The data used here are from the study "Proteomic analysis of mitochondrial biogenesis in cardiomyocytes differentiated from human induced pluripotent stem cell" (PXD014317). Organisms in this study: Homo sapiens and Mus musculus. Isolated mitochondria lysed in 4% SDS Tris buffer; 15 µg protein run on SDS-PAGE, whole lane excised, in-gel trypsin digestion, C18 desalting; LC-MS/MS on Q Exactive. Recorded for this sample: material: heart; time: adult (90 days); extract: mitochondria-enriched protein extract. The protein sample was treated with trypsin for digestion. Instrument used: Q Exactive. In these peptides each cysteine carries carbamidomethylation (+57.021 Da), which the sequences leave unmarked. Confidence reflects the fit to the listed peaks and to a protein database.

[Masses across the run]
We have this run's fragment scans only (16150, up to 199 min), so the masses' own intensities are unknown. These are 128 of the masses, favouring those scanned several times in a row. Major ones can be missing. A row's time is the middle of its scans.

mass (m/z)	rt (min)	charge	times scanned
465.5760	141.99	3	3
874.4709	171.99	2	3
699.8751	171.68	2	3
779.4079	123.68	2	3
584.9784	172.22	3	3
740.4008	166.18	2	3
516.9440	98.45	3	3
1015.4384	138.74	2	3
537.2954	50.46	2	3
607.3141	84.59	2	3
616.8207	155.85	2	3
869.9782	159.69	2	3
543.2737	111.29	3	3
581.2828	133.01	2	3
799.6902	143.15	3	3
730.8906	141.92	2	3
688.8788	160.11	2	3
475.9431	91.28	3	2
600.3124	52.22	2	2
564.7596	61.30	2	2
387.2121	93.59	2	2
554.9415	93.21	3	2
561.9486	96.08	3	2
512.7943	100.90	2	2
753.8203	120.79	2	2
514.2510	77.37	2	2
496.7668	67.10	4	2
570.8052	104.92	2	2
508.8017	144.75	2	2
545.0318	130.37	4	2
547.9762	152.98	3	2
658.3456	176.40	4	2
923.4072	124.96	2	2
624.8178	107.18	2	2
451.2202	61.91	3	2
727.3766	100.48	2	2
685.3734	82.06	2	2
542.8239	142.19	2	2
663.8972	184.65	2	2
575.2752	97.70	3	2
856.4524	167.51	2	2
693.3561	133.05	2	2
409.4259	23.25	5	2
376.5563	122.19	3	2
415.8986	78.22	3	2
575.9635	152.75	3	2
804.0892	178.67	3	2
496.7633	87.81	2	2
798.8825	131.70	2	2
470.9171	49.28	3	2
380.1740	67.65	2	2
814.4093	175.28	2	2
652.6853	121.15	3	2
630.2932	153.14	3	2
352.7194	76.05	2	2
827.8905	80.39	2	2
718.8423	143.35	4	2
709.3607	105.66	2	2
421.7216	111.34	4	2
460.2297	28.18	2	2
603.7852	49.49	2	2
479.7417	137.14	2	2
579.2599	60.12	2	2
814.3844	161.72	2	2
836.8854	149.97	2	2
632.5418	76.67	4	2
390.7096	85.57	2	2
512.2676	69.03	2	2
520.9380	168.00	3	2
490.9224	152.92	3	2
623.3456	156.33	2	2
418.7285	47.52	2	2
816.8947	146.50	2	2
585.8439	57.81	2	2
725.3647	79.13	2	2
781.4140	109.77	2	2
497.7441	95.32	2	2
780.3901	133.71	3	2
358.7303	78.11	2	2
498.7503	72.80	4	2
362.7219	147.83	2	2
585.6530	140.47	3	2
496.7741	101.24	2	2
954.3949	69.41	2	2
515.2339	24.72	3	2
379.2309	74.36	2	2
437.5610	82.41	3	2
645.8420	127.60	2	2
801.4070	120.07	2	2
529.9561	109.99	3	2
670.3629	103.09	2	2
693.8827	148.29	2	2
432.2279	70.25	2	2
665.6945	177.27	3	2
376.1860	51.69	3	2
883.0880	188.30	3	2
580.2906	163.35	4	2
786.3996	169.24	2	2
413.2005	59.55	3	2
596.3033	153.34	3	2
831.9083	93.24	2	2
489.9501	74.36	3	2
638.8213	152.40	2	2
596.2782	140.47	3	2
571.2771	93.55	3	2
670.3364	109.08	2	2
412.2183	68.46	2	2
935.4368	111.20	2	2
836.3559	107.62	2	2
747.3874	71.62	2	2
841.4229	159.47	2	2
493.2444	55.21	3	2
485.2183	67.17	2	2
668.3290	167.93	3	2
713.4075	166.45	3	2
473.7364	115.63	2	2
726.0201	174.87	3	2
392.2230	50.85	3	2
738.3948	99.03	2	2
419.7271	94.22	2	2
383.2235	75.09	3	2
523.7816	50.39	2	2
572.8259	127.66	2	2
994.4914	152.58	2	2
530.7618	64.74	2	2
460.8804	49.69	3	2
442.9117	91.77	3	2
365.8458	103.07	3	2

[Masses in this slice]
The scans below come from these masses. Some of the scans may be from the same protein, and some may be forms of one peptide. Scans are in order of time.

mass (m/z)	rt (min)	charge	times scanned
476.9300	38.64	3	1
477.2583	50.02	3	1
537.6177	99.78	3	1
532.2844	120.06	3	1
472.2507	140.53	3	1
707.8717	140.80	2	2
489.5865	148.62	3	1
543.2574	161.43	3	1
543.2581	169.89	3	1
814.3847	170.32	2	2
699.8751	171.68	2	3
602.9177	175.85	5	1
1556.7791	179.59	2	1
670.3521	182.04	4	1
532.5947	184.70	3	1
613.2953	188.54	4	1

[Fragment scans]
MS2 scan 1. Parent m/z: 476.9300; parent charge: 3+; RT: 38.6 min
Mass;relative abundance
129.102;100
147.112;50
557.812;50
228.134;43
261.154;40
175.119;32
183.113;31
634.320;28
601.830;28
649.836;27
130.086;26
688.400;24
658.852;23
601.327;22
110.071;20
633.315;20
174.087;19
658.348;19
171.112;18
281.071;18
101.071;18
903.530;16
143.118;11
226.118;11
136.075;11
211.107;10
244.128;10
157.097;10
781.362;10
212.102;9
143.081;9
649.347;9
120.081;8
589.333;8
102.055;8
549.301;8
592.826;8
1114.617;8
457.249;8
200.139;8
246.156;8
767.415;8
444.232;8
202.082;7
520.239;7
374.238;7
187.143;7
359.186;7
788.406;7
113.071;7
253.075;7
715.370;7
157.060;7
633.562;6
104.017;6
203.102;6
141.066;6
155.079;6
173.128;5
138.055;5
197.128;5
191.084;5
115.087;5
Match: INSPNSKVNTLNK
Chance of being right: 99%
Not ruled out: none
Protein: Trifunctional enzyme subunit alpha, mitochondrial (Hadha, Q8BMS1)
Peak annotations:
* 147.112 = y1
* 261.154 = y2
* 374.238 = y3
* 589.333 = y5
* 688.400 = y6
* 903.530 = y8
* 1114.617 = y10
* 557.812 = y10^2+
* 601.327 = y11^2+
* 658.348 = y12^2+
* 228.134 = b2
* 129.102 = y1-H2O
* 130.086 = y1-NH3
* 244.128 = y2-NH3
* 549.301 = y10-NH3^2+
* 649.347 = y12-H2O^2+
* 649.836 = y12-NH3^2+
* 211.107 = b2-NH3
* 200.139 = a2
* 601.830 = y11^2+ 13C
* 658.852 = y12^2+ 13C

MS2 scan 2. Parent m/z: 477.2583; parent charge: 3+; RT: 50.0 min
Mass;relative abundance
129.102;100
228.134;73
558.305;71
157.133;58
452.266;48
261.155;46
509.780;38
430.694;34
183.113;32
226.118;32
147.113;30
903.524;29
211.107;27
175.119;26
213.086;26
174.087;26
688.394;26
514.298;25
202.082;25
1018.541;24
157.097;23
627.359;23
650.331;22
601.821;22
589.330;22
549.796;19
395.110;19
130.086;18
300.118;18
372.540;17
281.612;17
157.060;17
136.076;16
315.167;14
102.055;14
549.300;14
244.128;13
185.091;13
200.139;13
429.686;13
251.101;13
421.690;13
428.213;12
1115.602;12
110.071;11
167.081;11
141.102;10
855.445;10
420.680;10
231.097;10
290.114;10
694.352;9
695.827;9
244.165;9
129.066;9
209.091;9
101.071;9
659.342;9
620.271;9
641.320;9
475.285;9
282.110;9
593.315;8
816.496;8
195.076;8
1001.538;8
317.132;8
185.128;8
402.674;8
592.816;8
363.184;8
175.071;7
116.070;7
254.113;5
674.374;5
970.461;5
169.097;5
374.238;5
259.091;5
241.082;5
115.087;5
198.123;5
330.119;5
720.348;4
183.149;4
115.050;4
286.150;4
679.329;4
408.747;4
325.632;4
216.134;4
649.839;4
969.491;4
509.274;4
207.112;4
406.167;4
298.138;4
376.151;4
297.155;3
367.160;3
Compared with scan 1, the neutral mass is about 0.98 Da heavier. Recurring here: that scan's b2, y1, y2, y3, y5, y6 and y8. Shifted by that mass, divided by the ion's charge: scan 1's y10 to 1115.602, y10^2+ to 558.305, y11^2+ to 601.821.
Match: INSPN[Deamidated]SKVNTLNK
Chance of being right: 99%
Not ruled out: none
Protein: Trifunctional enzyme subunit alpha, mitochondrial (Hadha, Q8BMS1)
Peak annotations:
* 147.113 = y1
* 261.155 = y2
* 374.238 = y3
* 475.285 = y4
* 589.330 = y5
* 688.394 = y6
* 816.496 = y7
* 408.747 = y7^2+
* 903.524 = y8
* 452.266 = y8^2+
* 1018.541 = y9
* 509.780 = y9^2+
* 1115.602 = y10
* 558.305 = y10^2+
* 372.540 = y10^3+
* 601.821 = y11^2+
* 228.134 = b2
* 315.167 = b3
* 129.102 = y1-H2O
* 130.086 = y1-NH3
* 244.128 = y2-NH3
* 549.300 = y10-H2O^2+
* 549.796 = y10-NH3^2+
* 592.816 = y11-H2O^2+
* 649.839 = y12-H2O^2+
* 650.331 = y12-NH3^2+
* 211.107 = b2-NH3
* 297.155 = b3-H2O
* 298.138 = b3-NH3
* 200.139 = a2
* 157.097 = internal-SP-CO
* 167.081 = internal-SP-H2O
* 174.087 = internal-NS-CO
* 185.091 = internal-SP
* 198.123 = internal-SK-H2O
* 202.082 = internal-NS
* 213.086 = internal-PN[Deamidated]
* 216.134 = internal-SK
* 282.110 = internal-SPN[Deamidated]-H2O
* 300.118 = internal-SPN[Deamidated]
* 428.213 = internal-PN[Deamidated]SK
* 641.320 = internal-PN[Deamidated]SKVN
* 593.315 = y11-H2O^2+ 13C

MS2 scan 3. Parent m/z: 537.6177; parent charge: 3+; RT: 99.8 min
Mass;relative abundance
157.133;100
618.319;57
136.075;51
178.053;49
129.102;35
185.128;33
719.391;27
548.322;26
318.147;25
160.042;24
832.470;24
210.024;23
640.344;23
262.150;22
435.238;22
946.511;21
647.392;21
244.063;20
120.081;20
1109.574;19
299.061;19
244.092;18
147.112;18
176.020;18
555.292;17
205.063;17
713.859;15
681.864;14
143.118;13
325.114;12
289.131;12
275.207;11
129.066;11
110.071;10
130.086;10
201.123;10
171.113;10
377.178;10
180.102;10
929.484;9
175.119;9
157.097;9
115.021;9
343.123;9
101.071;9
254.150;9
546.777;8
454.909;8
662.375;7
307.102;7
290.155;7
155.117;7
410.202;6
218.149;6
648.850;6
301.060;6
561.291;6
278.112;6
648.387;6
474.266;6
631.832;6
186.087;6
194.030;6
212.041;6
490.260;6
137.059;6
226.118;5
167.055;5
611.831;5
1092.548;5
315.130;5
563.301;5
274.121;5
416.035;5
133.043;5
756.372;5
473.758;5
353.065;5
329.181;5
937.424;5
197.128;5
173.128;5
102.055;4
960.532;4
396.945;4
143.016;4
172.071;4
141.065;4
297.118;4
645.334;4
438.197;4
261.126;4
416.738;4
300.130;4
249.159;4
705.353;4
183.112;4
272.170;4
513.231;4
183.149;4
Match: ALM[Oxidation]GLYNGQVLCKK
Chance of being right: 99%
Not ruled out: none
Protein: Trifunctional enzyme subunit alpha, mitochondrial (Hadha, Q8BMS1)
Peak annotations:
* 147.112 = y1
* 275.207 = y2
* 435.238 = y3
* 548.322 = y4
* 647.392 = y5
* 832.470 = y7
* 416.738 = y7^2+
* 946.511 = y8
* 473.758 = y8^2+
* 1109.574 = y9
* 555.292 = y9^2+
* 611.831 = y10^2+
* 640.344 = y11^2+
* 713.859 = y12^2+
* 185.128 = b2
* 129.102 = y1-H2O
* 130.086 = y1-NH3
* 929.484 = y8-NH3
* 1092.548 = y9-NH3
* 546.777 = y9-NH3^2+
* 631.832 = y11-NH3^2+
* 681.864 = y12-CH4SO^2+
* 705.353 = y12-NH3^2+
* 157.133 = a2
* 300.130 = internal-NGQ
* 318.147 = internal-LM[Oxidation]G
* 101.071 = Q immonium
* 133.043 = C(cam) immonium
* 136.075 = Y immonium

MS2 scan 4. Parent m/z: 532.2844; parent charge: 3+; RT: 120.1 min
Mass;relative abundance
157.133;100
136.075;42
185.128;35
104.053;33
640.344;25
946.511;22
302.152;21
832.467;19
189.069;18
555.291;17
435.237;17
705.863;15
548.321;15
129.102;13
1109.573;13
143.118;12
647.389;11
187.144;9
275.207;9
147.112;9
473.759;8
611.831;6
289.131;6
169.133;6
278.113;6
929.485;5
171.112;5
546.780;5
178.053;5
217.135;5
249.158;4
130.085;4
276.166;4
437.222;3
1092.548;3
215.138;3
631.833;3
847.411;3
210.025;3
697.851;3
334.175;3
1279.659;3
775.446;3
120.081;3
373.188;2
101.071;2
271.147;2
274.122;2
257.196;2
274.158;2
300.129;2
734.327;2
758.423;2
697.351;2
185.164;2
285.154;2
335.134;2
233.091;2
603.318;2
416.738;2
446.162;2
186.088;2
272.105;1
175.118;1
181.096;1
Relative to scan 3, this peptide measures about 16.00 Da lighter. Shared peaks include that scan's y7, y7^2+, y8, y8^2+, y9, y9^2+, y10^2+ and y11^2+. Shifted by that mass, divided by the ion's charge: that scan's y12^2+ to 705.863.
Match: ALMGLYNGQVLCKK
Chance of being right: 99%
Not ruled out: none
Protein: Trifunctional enzyme subunit alpha, mitochondrial (Hadha, Q8BMS1)
Peak annotations:
* 147.112 = y1
* 275.207 = y2
* 435.237 = y3
* 548.321 = y4
* 647.389 = y5
* 775.446 = y6
* 832.467 = y7
* 416.738 = y7^2+
* 946.511 = y8
* 473.759 = y8^2+
* 1109.573 = y9
* 555.291 = y9^2+
* 611.831 = y10^2+
* 640.344 = y11^2+
* 705.863 = y12^2+
* 185.128 = b2
* 373.188 = b4
* 129.102 = y1-H2O
* 130.085 = y1-NH3
* 257.196 = y2-H2O
* 758.423 = y6-NH3
* 929.485 = y8-NH3
* 1092.548 = y9-NH3
* 546.780 = y9-NH3^2+
* 603.318 = y10-NH3^2+
* 631.833 = y11-NH3^2+
* 697.351 = y12-NH3^2+
* 157.133 = a2
* 143.118 = internal-GL-CO
* 171.112 = internal-GL
* 186.088 = internal-GQ
* 189.069 = internal-MG
* 274.122 = internal-LC
* 278.113 = internal-YN
* 285.154 = internal-GQV
* 289.131 = internal-CK
* 300.129 = internal-NGQ
* 302.152 = internal-LMG
* 334.175 = internal-GLY
* 335.134 = internal-YNG
* 101.071 = Q immonium
* 104.053 = M immonium
* 136.075 = Y immonium
* 697.851 = y12-NH3^2+ 13C

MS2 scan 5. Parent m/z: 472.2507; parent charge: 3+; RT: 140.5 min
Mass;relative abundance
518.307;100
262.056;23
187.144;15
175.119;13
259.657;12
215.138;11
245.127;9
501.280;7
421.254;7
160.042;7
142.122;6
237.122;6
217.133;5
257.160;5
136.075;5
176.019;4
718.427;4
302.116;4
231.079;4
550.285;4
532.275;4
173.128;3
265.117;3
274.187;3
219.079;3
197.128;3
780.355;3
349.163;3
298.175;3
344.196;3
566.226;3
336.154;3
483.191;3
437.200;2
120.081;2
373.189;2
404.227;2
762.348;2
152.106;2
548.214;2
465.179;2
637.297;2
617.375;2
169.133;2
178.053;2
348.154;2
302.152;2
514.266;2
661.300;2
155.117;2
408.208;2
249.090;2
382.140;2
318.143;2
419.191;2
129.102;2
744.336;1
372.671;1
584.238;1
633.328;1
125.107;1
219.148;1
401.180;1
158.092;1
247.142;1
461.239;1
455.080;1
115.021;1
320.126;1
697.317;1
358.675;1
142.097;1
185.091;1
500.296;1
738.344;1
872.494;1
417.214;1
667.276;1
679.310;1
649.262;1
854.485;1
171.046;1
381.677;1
Match: LTTYAM[Oxidation]TVPFVR
Chance of being right: 99%
Not ruled out: none
Protein: Trifunctional enzyme subunit alpha, mitochondrial (Hadha, Q8BMS1)
Peak annotations:
* 175.119 = y1
* 274.187 = y2
* 421.254 = y3
* 518.307 = y4
* 259.657 = y4^2+
* 617.375 = y5
* 718.427 = y6
* 215.138 = b2
* 550.285 = b5
* 697.317 = b6
* 158.092 = y1-NH3
* 257.160 = y2-NH3
* 404.227 = y3-NH3
* 500.296 = y4-H2O
* 501.280 = y4-NH3
* 872.494 = y8-CH4SO
* 197.128 = b2-H2O
* 298.175 = b3-H2O
* 461.239 = b4-H2O
* 532.275 = b5-H2O
* 679.310 = b6-H2O
* 780.355 = b7-H2O
* 187.144 = a2
* 217.133 = internal-PF-CO
* 219.079 = internal-AM[Oxidation]
* 219.148 = internal-FV-CO
* 231.079 = internal-M[Oxidation]T-H2O
* 237.122 = internal-TY-CO
* 245.127 = internal-PF
* 247.142 = internal-FV
* 249.090 = internal-M[Oxidation]T
* 265.117 = internal-TY
* 302.116 = internal-AM[Oxidation]T-H2O
* 318.143 = internal-TYA-H2O
* 320.126 = internal-AM[Oxidation]T
* 336.154 = internal-TYA
* 344.196 = internal-VPF
* 382.140 = internal-YAM[Oxidation]
* 437.200 = internal-TTYA
* 483.191 = internal-TYAM[Oxidation]
* 120.081 = F immonium
* 136.075 = Y immonium

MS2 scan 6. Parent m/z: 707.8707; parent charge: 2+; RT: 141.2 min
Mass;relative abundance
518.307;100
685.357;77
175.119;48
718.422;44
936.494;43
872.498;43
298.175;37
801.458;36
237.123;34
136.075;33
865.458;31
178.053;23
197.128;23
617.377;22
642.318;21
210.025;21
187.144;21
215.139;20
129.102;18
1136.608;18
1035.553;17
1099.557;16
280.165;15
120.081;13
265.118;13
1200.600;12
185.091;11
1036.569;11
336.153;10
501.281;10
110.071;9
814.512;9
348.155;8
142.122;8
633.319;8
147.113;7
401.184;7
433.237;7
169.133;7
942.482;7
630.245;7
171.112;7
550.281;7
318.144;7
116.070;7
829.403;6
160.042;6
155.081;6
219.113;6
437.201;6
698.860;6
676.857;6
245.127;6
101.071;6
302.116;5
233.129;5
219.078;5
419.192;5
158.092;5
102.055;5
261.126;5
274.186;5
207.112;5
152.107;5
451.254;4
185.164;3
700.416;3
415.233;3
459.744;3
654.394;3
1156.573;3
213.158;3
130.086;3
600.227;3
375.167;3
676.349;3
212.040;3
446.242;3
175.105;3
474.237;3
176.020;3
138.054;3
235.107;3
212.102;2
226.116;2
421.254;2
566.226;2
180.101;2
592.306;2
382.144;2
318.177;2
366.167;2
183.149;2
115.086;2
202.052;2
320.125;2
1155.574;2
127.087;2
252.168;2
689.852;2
The same neutral mass as scan 5, at another charge. The peaks in common include that scan's b2, b5, y1, y2, y3, y4, y5 and y6.
Match: LTTYAM[Oxidation]TVPFVR
Chance of being right: 99%
Not ruled out: none
Protein: Trifunctional enzyme subunit alpha, mitochondrial (Hadha, Q8BMS1)
Peak annotations:
* 175.119 = y1
* 274.186 = y2
* 421.254 = y3
* 518.307 = y4
* 617.377 = y5
* 718.422 = y6
* 865.458 = y7
* 433.237 = y7^2+
* 936.494 = y8
* 1099.557 = y9
* 1200.600 = y10
* 215.139 = b2
* 550.281 = b5
* 158.092 = y1-NH3
* 501.281 = y4-NH3
* 700.416 = y6-H2O
* 801.458 = y7-CH4SO
* 872.498 = y8-CH4SO
* 459.744 = y8-H2O^2+
* 1035.553 = y9-CH4SO
* 1136.608 = y10-CH4SO
* 197.128 = b2-H2O
* 298.175 = b3-H2O
* 633.319 = b6-CH4SO
* 187.144 = a2
* 698.860 = p-H2O^2+
* 207.112 = internal-YA-CO
* 219.078 = internal-AM[Oxidation]
* 235.107 = internal-YA
* 237.123 = internal-TY-CO
* 245.127 = internal-PF
* 265.118 = internal-TY
* 302.116 = internal-AM[Oxidation]T-H2O
* 318.144 = internal-TYA-H2O
* 320.125 = internal-AM[Oxidation]T
* 336.153 = internal-TYA
* 348.155 = internal-M[Oxidation]TV
* 366.167 = internal-TTY
* 382.144 = internal-YAM[Oxidation]
* 419.192 = internal-AM[Oxidation]TV
* 437.201 = internal-TTYA
* 120.081 = F immonium
* 136.075 = Y immonium

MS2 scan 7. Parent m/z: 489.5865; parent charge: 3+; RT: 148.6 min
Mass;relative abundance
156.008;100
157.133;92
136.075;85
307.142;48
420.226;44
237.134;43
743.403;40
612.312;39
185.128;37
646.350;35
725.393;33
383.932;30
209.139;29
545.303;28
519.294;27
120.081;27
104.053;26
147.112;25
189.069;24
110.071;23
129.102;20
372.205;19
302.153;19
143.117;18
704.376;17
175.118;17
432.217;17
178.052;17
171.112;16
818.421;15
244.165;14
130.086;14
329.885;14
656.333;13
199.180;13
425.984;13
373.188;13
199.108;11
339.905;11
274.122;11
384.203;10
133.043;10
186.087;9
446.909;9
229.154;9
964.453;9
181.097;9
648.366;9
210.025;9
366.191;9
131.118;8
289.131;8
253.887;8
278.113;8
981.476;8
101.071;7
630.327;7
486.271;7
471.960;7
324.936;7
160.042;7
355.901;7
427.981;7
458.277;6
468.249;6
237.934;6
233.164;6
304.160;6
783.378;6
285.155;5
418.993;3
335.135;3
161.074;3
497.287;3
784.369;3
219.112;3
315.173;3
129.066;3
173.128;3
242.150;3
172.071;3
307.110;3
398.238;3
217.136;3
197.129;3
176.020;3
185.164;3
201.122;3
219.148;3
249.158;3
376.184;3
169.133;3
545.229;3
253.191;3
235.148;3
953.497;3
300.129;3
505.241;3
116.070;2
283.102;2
Against scan 4, this peptide measures about 128.09 Da lighter. Recurring here: that scan's b2, b4 and y1. Shifted by that mass: scan 4's y3 to 307.142 (y2 here), y4 to 420.226 (y3 here), y5 to 519.294 (y4 here), y7 to 704.376 (y6 here), y8 to 818.421 (y7 here).
Match: ALMGLYNGQVLCK
Chance of being right: 99%
Not ruled out: none
Protein: Trifunctional enzyme subunit alpha, mitochondrial (Hadha, Q8BMS1)
Peak annotations:
* 147.112 = y1
* 307.142 = y2
* 420.226 = y3
* 519.294 = y4
* 704.376 = y6
* 818.421 = y7
* 981.476 = y8
* 185.128 = b2
* 373.188 = b4
* 486.271 = b5
* 129.102 = y1-H2O
* 130.086 = y1-NH3
* 289.131 = y2-H2O
* 630.327 = y5-NH3
* 964.453 = y8-NH3
* 157.133 = a2
* 458.277 = a5
* 285.155 = internal-GQV
* 300.129 = internal-NGQ
* 302.153 = internal-LMG
* 335.135 = internal-YNG
* 398.238 = internal-GQVL
* 101.071 = Q immonium
* 104.053 = M immonium
* 133.043 = C(cam) immonium
* 136.075 = Y immonium

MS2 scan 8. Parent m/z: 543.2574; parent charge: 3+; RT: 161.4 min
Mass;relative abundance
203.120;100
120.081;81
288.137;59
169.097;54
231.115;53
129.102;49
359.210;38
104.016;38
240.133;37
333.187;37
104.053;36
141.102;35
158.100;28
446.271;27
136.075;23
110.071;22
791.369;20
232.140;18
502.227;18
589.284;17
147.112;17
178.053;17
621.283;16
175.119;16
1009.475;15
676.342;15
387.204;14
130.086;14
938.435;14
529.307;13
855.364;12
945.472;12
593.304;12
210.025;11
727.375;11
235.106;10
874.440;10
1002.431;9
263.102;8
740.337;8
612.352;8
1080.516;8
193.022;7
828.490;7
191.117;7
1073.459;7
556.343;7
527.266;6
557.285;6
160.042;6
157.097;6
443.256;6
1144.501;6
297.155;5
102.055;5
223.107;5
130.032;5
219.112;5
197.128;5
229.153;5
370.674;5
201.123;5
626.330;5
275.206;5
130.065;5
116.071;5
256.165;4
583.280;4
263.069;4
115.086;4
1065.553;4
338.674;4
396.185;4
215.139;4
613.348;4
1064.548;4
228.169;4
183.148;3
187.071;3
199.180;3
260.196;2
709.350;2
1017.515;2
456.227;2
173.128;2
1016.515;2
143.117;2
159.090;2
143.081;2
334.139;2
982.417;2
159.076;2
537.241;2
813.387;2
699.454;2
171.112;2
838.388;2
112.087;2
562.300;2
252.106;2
Match: MVGVPAAFDM[Oxidation]M[Oxidation]LTGR
Chance of being right: 99%
Not ruled out: none
Protein: Trifunctional enzyme subunit alpha, mitochondrial (Hadha, Q8BMS1)
Peak annotations:
* 175.119 = y1
* 232.140 = y2
* 333.187 = y3
* 446.271 = y4
* 593.304 = y5
* 297.155 = y5^2+
* 740.337 = y6
* 370.674 = y6^2+
* 855.364 = y7
* 1002.431 = y8
* 1073.459 = y9
* 537.241 = y9^2+
* 1144.501 = y10
* 621.283 = y11^2+
* 231.115 = b2
* 288.137 = b3
* 387.204 = b4
* 626.330 = b7
* 529.307 = y5-CH4SO
* 676.342 = y6-CH4SO
* 338.674 = y6-CH4SO^2+
* 791.369 = y7-CH4SO
* 938.435 = y8-CH4SO
* 1009.475 = y9-CH4SO
* 589.284 = y11-CH4SO^2+
* 203.120 = a2
* 359.210 = a4
* 115.086 = internal-AA-CO
* 129.102 = internal-VG-CO
* 141.102 = internal-PA-CO
* 143.081 = internal-AA
* 157.097 = internal-VG
* 159.076 = internal-TG
* 169.097 = internal-PA
* 191.117 = internal-AF-CO
* 197.128 = internal-VP
* 215.139 = internal-LT
* 219.112 = internal-AF
* 235.106 = internal-FD-CO
* 240.133 = internal-PAA
* 256.165 = internal-VGV
* 263.069 = internal-DM[Oxidation]
* 263.102 = internal-FD
* 334.139 = internal-AFD
* 502.227 = internal-PAAFD
* 104.053 = M immonium
* 112.087 = R-NH3 immonium
* 120.081 = F immonium

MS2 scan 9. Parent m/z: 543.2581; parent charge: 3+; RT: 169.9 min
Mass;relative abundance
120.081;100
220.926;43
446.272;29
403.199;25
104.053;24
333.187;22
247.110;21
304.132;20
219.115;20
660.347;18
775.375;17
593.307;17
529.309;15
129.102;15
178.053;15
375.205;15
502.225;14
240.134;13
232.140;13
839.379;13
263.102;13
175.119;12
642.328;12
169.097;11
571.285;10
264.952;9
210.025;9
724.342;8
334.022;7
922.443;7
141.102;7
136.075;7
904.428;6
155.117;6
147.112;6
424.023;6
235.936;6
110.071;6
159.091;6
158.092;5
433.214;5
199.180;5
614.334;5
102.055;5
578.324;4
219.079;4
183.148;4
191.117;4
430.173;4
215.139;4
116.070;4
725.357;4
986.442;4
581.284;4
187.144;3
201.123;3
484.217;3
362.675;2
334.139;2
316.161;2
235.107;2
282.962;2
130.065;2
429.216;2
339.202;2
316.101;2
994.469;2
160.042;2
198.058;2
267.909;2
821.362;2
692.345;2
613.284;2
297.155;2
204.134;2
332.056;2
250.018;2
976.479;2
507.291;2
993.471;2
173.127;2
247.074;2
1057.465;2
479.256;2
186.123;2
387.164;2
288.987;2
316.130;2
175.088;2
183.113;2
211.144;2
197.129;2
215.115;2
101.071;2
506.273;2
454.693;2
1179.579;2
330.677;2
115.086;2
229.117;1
The same precursor as scan 8, but 8 min later. A modification may sit on another residue here, which would move the fragments between the two sites. The peaks in common include that scan's y1, y2, y3, y4, y5 and y5^2+.
Match: M[Oxidation]VGVPAAFDMM[Oxidation]LTGR
Chance of being right: 98%
Not ruled out: none
Protein: Trifunctional enzyme subunit alpha, mitochondrial (Hadha, Q8BMS1)
Peak annotations:
* 175.119 = y1
* 232.140 = y2
* 333.187 = y3
* 446.272 = y4
* 593.307 = y5
* 297.155 = y5^2+
* 724.342 = y6
* 362.675 = y6^2+
* 839.379 = y7
* 986.442 = y8
* 1057.465 = y9
* 613.284 = y11^2+
* 247.110 = b2
* 304.132 = b3
* 403.199 = b4
* 571.285 = b6
* 642.328 = b7
* 904.428 = b9
* 158.092 = y1-NH3
* 215.115 = y2-NH3
* 316.161 = y3-NH3
* 529.309 = y5-CH4SO
* 660.347 = y6-CH4SO
* 330.677 = y6-CH4SO^2+
* 775.375 = y7-CH4SO
* 821.362 = y7-H2O
* 922.443 = y8-CH4SO
* 581.284 = y11-CH4SO^2+
* 183.113 = b2-CH4SO
* 240.134 = b3-CH4SO
* 339.202 = b4-CH4SO
* 507.291 = b6-CH4SO
* 578.324 = b7-CH4SO
* 219.115 = a2
* 375.205 = a4
* 614.334 = a7
* 141.102 = internal-PA-CO
* 169.097 = internal-PA
* 187.144 = internal-LT-CO
* 197.129 = internal-VP
* 215.139 = internal-LT
* 219.079 = internal-DM-CO
* 235.107 = internal-FD-CO
* 247.074 = internal-DM
* 263.102 = internal-FD
* 334.139 = internal-AFD
* 502.225 = internal-PAAFD
* 104.053 = M immonium
* 120.081 = F immonium

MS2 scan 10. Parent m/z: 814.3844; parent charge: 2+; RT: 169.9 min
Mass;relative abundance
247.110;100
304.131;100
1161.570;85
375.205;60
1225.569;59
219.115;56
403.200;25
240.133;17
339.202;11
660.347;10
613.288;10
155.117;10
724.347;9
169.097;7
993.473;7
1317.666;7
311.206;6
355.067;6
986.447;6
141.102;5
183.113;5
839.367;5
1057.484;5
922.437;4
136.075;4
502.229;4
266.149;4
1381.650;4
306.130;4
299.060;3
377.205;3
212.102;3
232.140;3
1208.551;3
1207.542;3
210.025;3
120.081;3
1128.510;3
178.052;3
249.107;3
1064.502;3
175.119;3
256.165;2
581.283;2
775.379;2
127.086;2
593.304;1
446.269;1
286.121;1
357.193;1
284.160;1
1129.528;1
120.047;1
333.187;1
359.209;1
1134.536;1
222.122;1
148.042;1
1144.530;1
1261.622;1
The same neutral mass as scan 9, at another charge and at about the same time. The peaks in common include scan 9's y3, y4, y5, y6, y7, y8, y9 and y11^2+.
Match: M[Oxidation]VGVPAAFDMM[Oxidation]LTGR
Chance of being right: 95%
Not ruled out: M[Oxidation]VGVPAAFDM[Oxidation]MLTGR, 5%
Protein: Trifunctional enzyme subunit alpha, mitochondrial (Hadha, Q8BMS1)
Peak annotations, assuming the first:
* 175.119 = y1
* 232.140 = y2
* 333.187 = y3
* 446.269 = y4
* 593.304 = y5
* 724.347 = y6
* 839.367 = y7
* 986.447 = y8
* 1057.484 = y9
* 1128.510 = y10
* 1225.569 = y11
* 613.288 = y11^2+
* 1381.650 = y13
* 247.110 = b2
* 304.131 = b3
* 403.200 = b4
* 660.347 = y6-CH4SO
* 775.379 = y7-CH4SO
* 922.437 = y8-CH4SO
* 993.473 = y9-CH4SO
* 1161.570 = y11-CH4SO
* 1207.542 = y11-H2O
* 1208.551 = y11-NH3
* 1317.666 = y13-CH4SO
* 183.113 = b2-CH4SO
* 240.133 = b3-CH4SO
* 286.121 = b3-H2O
* 339.202 = b4-CH4SO
* 120.047 = a1
* 219.115 = a2
* 375.205 = a4
* 141.102 = internal-PA-CO
* 169.097 = internal-PA
* 256.165 = internal-VGV
* 502.229 = internal-PAAFD
* 120.081 = F immonium

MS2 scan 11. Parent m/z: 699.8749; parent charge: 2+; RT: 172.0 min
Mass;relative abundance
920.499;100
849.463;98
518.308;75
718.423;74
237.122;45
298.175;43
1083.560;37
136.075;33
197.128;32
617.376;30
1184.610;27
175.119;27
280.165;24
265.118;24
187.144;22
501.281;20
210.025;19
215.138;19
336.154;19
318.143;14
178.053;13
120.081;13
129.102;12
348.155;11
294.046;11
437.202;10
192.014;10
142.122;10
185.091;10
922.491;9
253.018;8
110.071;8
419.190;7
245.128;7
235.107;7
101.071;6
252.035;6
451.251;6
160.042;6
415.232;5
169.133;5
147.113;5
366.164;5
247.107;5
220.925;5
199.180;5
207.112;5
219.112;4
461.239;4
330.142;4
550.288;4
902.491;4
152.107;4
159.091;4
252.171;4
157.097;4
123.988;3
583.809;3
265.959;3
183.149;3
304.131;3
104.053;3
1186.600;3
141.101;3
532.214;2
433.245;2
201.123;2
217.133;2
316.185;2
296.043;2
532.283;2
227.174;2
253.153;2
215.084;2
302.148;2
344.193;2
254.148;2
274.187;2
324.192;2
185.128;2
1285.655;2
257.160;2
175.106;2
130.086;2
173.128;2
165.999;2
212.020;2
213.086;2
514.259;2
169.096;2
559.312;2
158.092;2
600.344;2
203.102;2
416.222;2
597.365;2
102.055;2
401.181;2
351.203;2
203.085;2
Relative to scan 6, the neutral mass is about 15.99 Da lighter. Recurring here: that scan's b2, b5, y1, y2, y4, y5 and y6. Moved by the same mass: that scan's y7 to 849.463, y8 to 920.499, y9 to 1083.560, y10 to 1184.610.
Match: LTTYAMTVPFVR
Chance of being right: 99%
Not ruled out: none
Protein: Trifunctional enzyme subunit alpha, mitochondrial (Hadha, Q8BMS1)
Peak annotations:
* 175.119 = y1
* 274.187 = y2
* 518.308 = y4
* 617.376 = y5
* 718.423 = y6
* 849.463 = y7
* 920.499 = y8
* 1083.560 = y9
* 1184.610 = y10
* 1285.655 = y11
* 215.138 = b2
* 316.185 = b3
* 550.288 = b5
* 158.092 = y1-NH3
* 257.160 = y2-NH3
* 501.281 = y4-NH3
* 600.344 = y5-NH3
* 351.203 = y6-NH3^2+
* 902.491 = y8-H2O
* 583.809 = y10-H2O^2+
* 197.128 = b2-H2O
* 298.175 = b3-H2O
* 461.239 = b4-H2O
* 187.144 = a2
* 173.128 = internal-TV-CO
* 175.106 = internal-TT-CO
* 185.091 = internal-TT-H2O
* 201.123 = internal-TV
* 203.085 = internal-AM
* 203.102 = internal-TT
* 207.112 = internal-YA-CO
* 217.133 = internal-PF-CO
* 235.107 = internal-YA
* 237.122 = internal-TY-CO
* 245.128 = internal-PF
* 247.107 = internal-TY-H2O
* 265.118 = internal-TY
* 304.131 = internal-AMT
* 318.143 = internal-TYA-H2O
* 336.154 = internal-TYA
* 344.193 = internal-VPF
* 348.155 = internal-TTY-H2O
* 366.164 = internal-TTY
* 437.202 = internal-TTYA
* 104.053 = M immonium
* 120.081 = F immonium
* 136.075 = Y immonium

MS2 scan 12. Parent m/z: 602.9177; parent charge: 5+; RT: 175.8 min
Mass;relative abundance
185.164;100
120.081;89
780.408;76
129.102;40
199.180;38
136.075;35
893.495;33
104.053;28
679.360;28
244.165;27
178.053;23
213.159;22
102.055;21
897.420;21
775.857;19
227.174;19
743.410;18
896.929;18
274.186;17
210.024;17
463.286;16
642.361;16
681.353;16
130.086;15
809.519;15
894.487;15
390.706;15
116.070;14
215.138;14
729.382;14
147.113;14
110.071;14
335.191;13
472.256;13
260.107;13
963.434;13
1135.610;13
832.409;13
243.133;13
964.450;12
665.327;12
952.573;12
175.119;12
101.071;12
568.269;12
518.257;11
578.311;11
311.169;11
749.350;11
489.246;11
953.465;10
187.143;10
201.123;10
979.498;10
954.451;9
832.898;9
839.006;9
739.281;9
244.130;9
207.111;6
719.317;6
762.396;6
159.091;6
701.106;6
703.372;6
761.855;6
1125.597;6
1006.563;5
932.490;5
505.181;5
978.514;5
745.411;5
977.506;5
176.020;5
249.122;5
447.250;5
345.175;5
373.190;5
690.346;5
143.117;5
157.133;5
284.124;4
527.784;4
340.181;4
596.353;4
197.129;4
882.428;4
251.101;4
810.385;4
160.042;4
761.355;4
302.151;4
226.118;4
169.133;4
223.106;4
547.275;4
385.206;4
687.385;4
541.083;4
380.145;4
Match: VIGM[Oxidation]HYFSPVDKMQLLEIITTDKTSK
Chance of being right: 60%
Not ruled out: VIGMHYFSPVDKM[Oxidation]QLLEIITTDKTSK, 40%
Protein: Trifunctional enzyme subunit alpha, mitochondrial (Hadha, Q8BMS1)
Peak annotations, assuming the first:
* 147.113 = y1
* 335.191 = y3
* 463.286 = y4
* 578.311 = y5
* 679.360 = y6
* 340.181 = y6^2+
* 780.408 = y7
* 390.706 = y7^2+
* 893.495 = y8
* 447.250 = y8^2+
* 1006.563 = y9
* 1135.610 = y10
* 932.490 = y16^2+
* 687.385 = y18^3+
* 213.159 = b2
* 761.355 = b13^2+
* 129.102 = y1-H2O
* 130.086 = y1-NH3
* 762.396 = y7-H2O
* 185.164 = a2
* 169.133 = internal-PV-CO
* 187.143 = internal-IT-CO
* 197.129 = internal-PV
* 199.180 = internal-LL-CO
* 215.138 = internal-IT
* 227.174 = internal-LL
* 243.133 = internal-LE
* 244.130 = internal-DK
* 260.107 = internal-MQ
* 345.175 = internal-TDK
* 373.190 = internal-MQL
* 505.181 = internal-GM[Oxidation]HY
* 101.071 = Q immonium
* 102.055 = E immonium
* 104.053 = M immonium
* 110.071 = H immonium
* 120.081 = F immonium
* 136.075 = Y immonium
* 761.855 = b13^2+ 13C

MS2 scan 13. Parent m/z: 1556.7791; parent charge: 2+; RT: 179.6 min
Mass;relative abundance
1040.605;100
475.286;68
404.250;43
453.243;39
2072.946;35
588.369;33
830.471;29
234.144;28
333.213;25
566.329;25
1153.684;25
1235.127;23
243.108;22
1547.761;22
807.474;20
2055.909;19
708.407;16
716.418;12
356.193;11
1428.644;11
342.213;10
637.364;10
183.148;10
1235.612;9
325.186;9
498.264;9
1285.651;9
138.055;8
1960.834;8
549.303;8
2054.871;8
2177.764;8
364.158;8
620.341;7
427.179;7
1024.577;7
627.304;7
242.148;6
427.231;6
Match: EVESVTPEHCIFASNTSALPINQIAAVSK
Chance of being right: 90%
Not ruled out: none
Protein: Trifunctional enzyme subunit alpha, mitochondrial (Hadha, Q8BMS1)
Peak annotations:
* 234.144 = y2
* 333.213 = y3
* 404.250 = y4
* 475.286 = y5
* 588.369 = y6
* 830.471 = y8
* 1040.605 = y10
* 1153.684 = y11
* 1428.644 = b12
* 2072.946 = b19
* 427.179 = b4-H2O
* 2055.909 = b19-NH3
* 1547.761 = p-H2O^2+
* 242.148 = internal-QI
* 243.108 = internal-NQ
* 325.186 = internal-PIN
* 356.193 = internal-INQ
* 364.158 = internal-PEH
* 427.231 = internal-NQIA
* 453.243 = internal-PINQ
* 566.329 = internal-PINQI
* 637.364 = internal-PINQIA

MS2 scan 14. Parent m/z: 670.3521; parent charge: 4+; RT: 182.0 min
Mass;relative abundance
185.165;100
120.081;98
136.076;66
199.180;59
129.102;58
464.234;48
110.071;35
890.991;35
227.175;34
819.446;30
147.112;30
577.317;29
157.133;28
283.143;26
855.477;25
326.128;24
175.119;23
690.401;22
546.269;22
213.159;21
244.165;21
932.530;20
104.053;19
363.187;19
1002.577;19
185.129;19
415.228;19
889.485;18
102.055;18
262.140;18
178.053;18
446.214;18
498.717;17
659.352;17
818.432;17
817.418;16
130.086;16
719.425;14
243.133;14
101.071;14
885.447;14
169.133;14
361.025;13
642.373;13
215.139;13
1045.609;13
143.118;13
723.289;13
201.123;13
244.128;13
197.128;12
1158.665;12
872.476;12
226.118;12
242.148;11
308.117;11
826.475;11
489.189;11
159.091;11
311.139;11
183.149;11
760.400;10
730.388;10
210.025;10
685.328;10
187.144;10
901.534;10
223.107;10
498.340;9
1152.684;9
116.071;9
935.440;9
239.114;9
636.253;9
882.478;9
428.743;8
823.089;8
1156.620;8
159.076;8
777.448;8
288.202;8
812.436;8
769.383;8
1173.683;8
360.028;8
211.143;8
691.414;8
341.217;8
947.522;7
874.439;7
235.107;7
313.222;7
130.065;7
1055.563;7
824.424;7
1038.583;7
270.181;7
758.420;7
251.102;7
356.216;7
Match: VIGMHYFSPVDKMQLLEIITTDK
Chance of being right: 99%
Not ruled out: none
Protein: Trifunctional enzyme subunit alpha, mitochondrial (Hadha, Q8BMS1)
Peak annotations:
* 147.112 = y1
* 262.140 = y2
* 363.187 = y3
* 464.234 = y4
* 577.317 = y5
* 690.401 = y6
* 819.446 = y7
* 932.530 = y8
* 1045.609 = y9
* 1173.683 = y10
* 872.476 = y15^2+
* 213.159 = b2
* 270.181 = b3
* 935.440 = b8
* 129.102 = y1-H2O
* 130.086 = y1-NH3
* 244.128 = y2-H2O
* 185.165 = a2
* 326.128 = internal-GMH
* 489.189 = internal-GMHY
* 101.071 = Q immonium
* 102.055 = E immonium
* 104.053 = M immonium
* 110.071 = H immonium
* 120.081 = F immonium
* 136.076 = Y immonium
Further peaks fit a co-eluting peptide: LLEVDNRVVLPMELPIR, charge 3, m/z 669.39; its peaks: y1 175.119, b2 227.175, y2 288.202, b3 356.216, y4 498.340, y6 758.420, y7 855.477

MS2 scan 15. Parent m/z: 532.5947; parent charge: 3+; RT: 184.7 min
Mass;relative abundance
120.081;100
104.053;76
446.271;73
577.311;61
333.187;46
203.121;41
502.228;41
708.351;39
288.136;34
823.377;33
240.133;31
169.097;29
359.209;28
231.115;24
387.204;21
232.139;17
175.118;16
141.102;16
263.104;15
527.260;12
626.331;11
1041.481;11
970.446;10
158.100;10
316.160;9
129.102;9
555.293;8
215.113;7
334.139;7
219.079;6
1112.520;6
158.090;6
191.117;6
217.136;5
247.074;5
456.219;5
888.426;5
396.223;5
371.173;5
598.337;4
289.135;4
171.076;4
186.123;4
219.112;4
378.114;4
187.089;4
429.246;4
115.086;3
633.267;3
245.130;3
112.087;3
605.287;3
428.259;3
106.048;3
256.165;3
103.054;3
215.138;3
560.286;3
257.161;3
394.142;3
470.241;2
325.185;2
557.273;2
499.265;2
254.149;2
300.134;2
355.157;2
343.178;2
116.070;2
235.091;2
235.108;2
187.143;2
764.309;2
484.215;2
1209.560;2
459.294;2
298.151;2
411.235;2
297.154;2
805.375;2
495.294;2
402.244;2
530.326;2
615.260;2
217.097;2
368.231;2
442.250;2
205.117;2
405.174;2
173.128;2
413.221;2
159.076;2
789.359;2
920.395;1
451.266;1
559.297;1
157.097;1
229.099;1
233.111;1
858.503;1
Against scan 8, this peptide measures about 31.99 Da lighter. Shared peaks include scan 8's b2, b3, b4, b7, y1, y2, y3 and y4. Shifted by that mass: that scan's y6 to 708.351, y7 to 823.377, y8 to 970.446, y9 to 1041.481, y10 to 1112.520.
Match: MVGVPAAFDMMLTGR
Chance of being right: 99%
Not ruled out: none
Protein: Trifunctional enzyme subunit alpha, mitochondrial (Hadha, Q8BMS1)
Peak annotations:
* 175.118 = y1
* 232.139 = y2
* 333.187 = y3
* 446.271 = y4
* 577.311 = y5
* 708.351 = y6
* 823.377 = y7
* 970.446 = y8
* 1041.481 = y9
* 1112.520 = y10
* 1209.560 = y11
* 605.287 = y11^2+
* 231.115 = b2
* 288.136 = b3
* 387.204 = b4
* 555.293 = b6
* 626.331 = b7
* 888.426 = b9
* 158.090 = y1-NH3
* 215.113 = y2-NH3
* 316.160 = y3-NH3
* 428.259 = y4-H2O
* 429.246 = y4-NH3
* 559.297 = y5-H2O
* 560.286 = y5-NH3
* 203.121 = a2
* 359.209 = a4
* 598.337 = a7
* 129.102 = internal-VG-CO
* 141.102 = internal-PA-CO
* 157.097 = internal-VG
* 159.076 = internal-TG
* 169.097 = internal-PA
* 187.143 = internal-LT-CO
* 191.117 = internal-AF-CO
* 215.138 = internal-LT
* 217.136 = internal-ML-CO
* 219.079 = internal-DM-CO
* 219.112 = internal-AF
* 235.108 = internal-FD-CO
* 240.133 = internal-PAA
* 245.130 = internal-ML
* 247.074 = internal-DM
* 254.149 = internal-GVP
* 256.165 = internal-VGV
* 263.104 = internal-FD
* 325.185 = internal-GVPA
* 334.139 = internal-AFD
* 378.114 = internal-DMM
* 394.142 = internal-FDM
* 405.174 = internal-AAFD
* 502.228 = internal-PAAFD
* 633.267 = internal-PAAFDM
* 104.053 = M immonium
* 112.087 = R-NH3 immonium
* 120.081 = F immonium

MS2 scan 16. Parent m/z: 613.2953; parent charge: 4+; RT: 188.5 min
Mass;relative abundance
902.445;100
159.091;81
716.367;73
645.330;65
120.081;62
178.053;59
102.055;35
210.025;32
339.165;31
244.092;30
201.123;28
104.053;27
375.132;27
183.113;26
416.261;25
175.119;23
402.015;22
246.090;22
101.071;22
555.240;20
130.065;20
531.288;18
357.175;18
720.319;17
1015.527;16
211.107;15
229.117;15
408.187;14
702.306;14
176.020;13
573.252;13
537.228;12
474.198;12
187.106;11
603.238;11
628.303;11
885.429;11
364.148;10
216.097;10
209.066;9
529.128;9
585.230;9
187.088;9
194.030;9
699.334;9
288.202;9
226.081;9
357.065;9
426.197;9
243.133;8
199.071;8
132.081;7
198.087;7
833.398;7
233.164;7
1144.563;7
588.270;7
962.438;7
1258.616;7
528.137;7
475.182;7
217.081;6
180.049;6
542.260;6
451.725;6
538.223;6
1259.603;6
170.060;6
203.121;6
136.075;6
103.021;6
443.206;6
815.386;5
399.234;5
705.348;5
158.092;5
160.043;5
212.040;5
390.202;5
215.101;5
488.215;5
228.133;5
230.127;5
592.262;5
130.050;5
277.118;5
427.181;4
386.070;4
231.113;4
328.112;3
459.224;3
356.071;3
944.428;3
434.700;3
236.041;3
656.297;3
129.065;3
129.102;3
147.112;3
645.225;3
Match: EVQSEFIEVMNEIWANDQIR
Chance of being right: 99%
Not ruled out: none
Protein: Trifunctional enzyme subunit alpha, mitochondrial (Hadha, Q8BMS1)
Peak annotations:
* 175.119 = y1
* 288.202 = y2
* 416.261 = y3
* 531.288 = y4
* 645.330 = y5
* 716.367 = y6
* 902.445 = y7
* 451.725 = y7^2+
* 1015.527 = y8
* 1144.563 = y9
* 1258.616 = y10
* 229.117 = b2
* 357.175 = b3
* 573.252 = b5
* 720.319 = b6
* 833.398 = b7
* 962.438 = b8
* 158.092 = y1-NH3
* 399.234 = y3-NH3
* 628.303 = y5-NH3
* 699.334 = y6-NH3
* 885.429 = y7-NH3
* 211.107 = b2-H2O
* 339.165 = b3-H2O
* 426.197 = b4-H2O
* 427.181 = b4-NH3
* 555.240 = b5-H2O
* 702.306 = b6-H2O
* 815.386 = b7-H2O
* 944.428 = b8-H2O
* 102.055 = a1
* 201.123 = a2
* 198.087 = internal-QS-H2O
* 199.071 = internal-SE-H2O
* 216.097 = internal-QS
* 217.081 = internal-SE
* 226.081 = internal-NE-H2O
* 228.133 = internal-VQ
* 243.133 = internal-IE
* 244.092 = internal-NE
* 246.090 = internal-MN
* 277.118 = internal-EF
* 364.148 = internal-SEF
* 375.132 = internal-MNE
* 390.202 = internal-EFI
* 474.198 = internal-EVMN
* 488.215 = internal-MNEI
* 101.071 = Q immonium
* 104.053 = M immonium
* 120.081 = F immonium
* 159.091 = W immonium

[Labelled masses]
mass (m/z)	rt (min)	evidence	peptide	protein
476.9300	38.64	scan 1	INSPNSKVNTLNK	Hadha
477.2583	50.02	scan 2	INSPN[Deamidated]SKVNTLNK	Hadha
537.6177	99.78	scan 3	ALM[Oxidation]GLYNGQVLCKK	Hadha
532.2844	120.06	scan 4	ALMGLYNGQVLCKK	Hadha
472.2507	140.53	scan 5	LTTYAM[Oxidation]TVPFVR	Hadha
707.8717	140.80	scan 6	LTTYAM[Oxidation]TVPFVR	Hadha
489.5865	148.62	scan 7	ALMGLYNGQVLCK	Hadha
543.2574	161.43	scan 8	MVGVPAAFDM[Oxidation]M[Oxidation]LTGR	Hadha
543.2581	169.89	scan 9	M[Oxidation]VGVPAAFDMM[Oxidation]LTGR	Hadha
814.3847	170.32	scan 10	M[Oxidation]VGVPAAFDMM[Oxidation]LTGR (site uncertain)	Hadha
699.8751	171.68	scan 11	LTTYAMTVPFVR	Hadha
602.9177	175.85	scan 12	VIGM[Oxidation]HYFSPVDKMQLLEIITTDKTSK (site uncertain)	Hadha
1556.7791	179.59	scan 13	EVESVTPEHCIFASNTSALPINQIAAVSK	Hadha
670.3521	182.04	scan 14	VIGMHYFSPVDKMQLLEIITTDK	Hadha
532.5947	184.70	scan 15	MVGVPAAFDMMLTGR	Hadha
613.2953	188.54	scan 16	EVQSEFIEVMNEIWANDQIR	Hadha

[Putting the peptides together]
- Scans 1, 2, 3, 4, 5, 6, 7, 8, 9, 10, 11, 12, 13, 14, 15 and 16: 9 peptides of Trifunctional enzyme subunit alpha, mitochondrial (Hadha, Q8BMS1). These scans cover residues 54-86, 191-205, 268-279, 338-351, 461-489 and 494-519 of its 763 residues.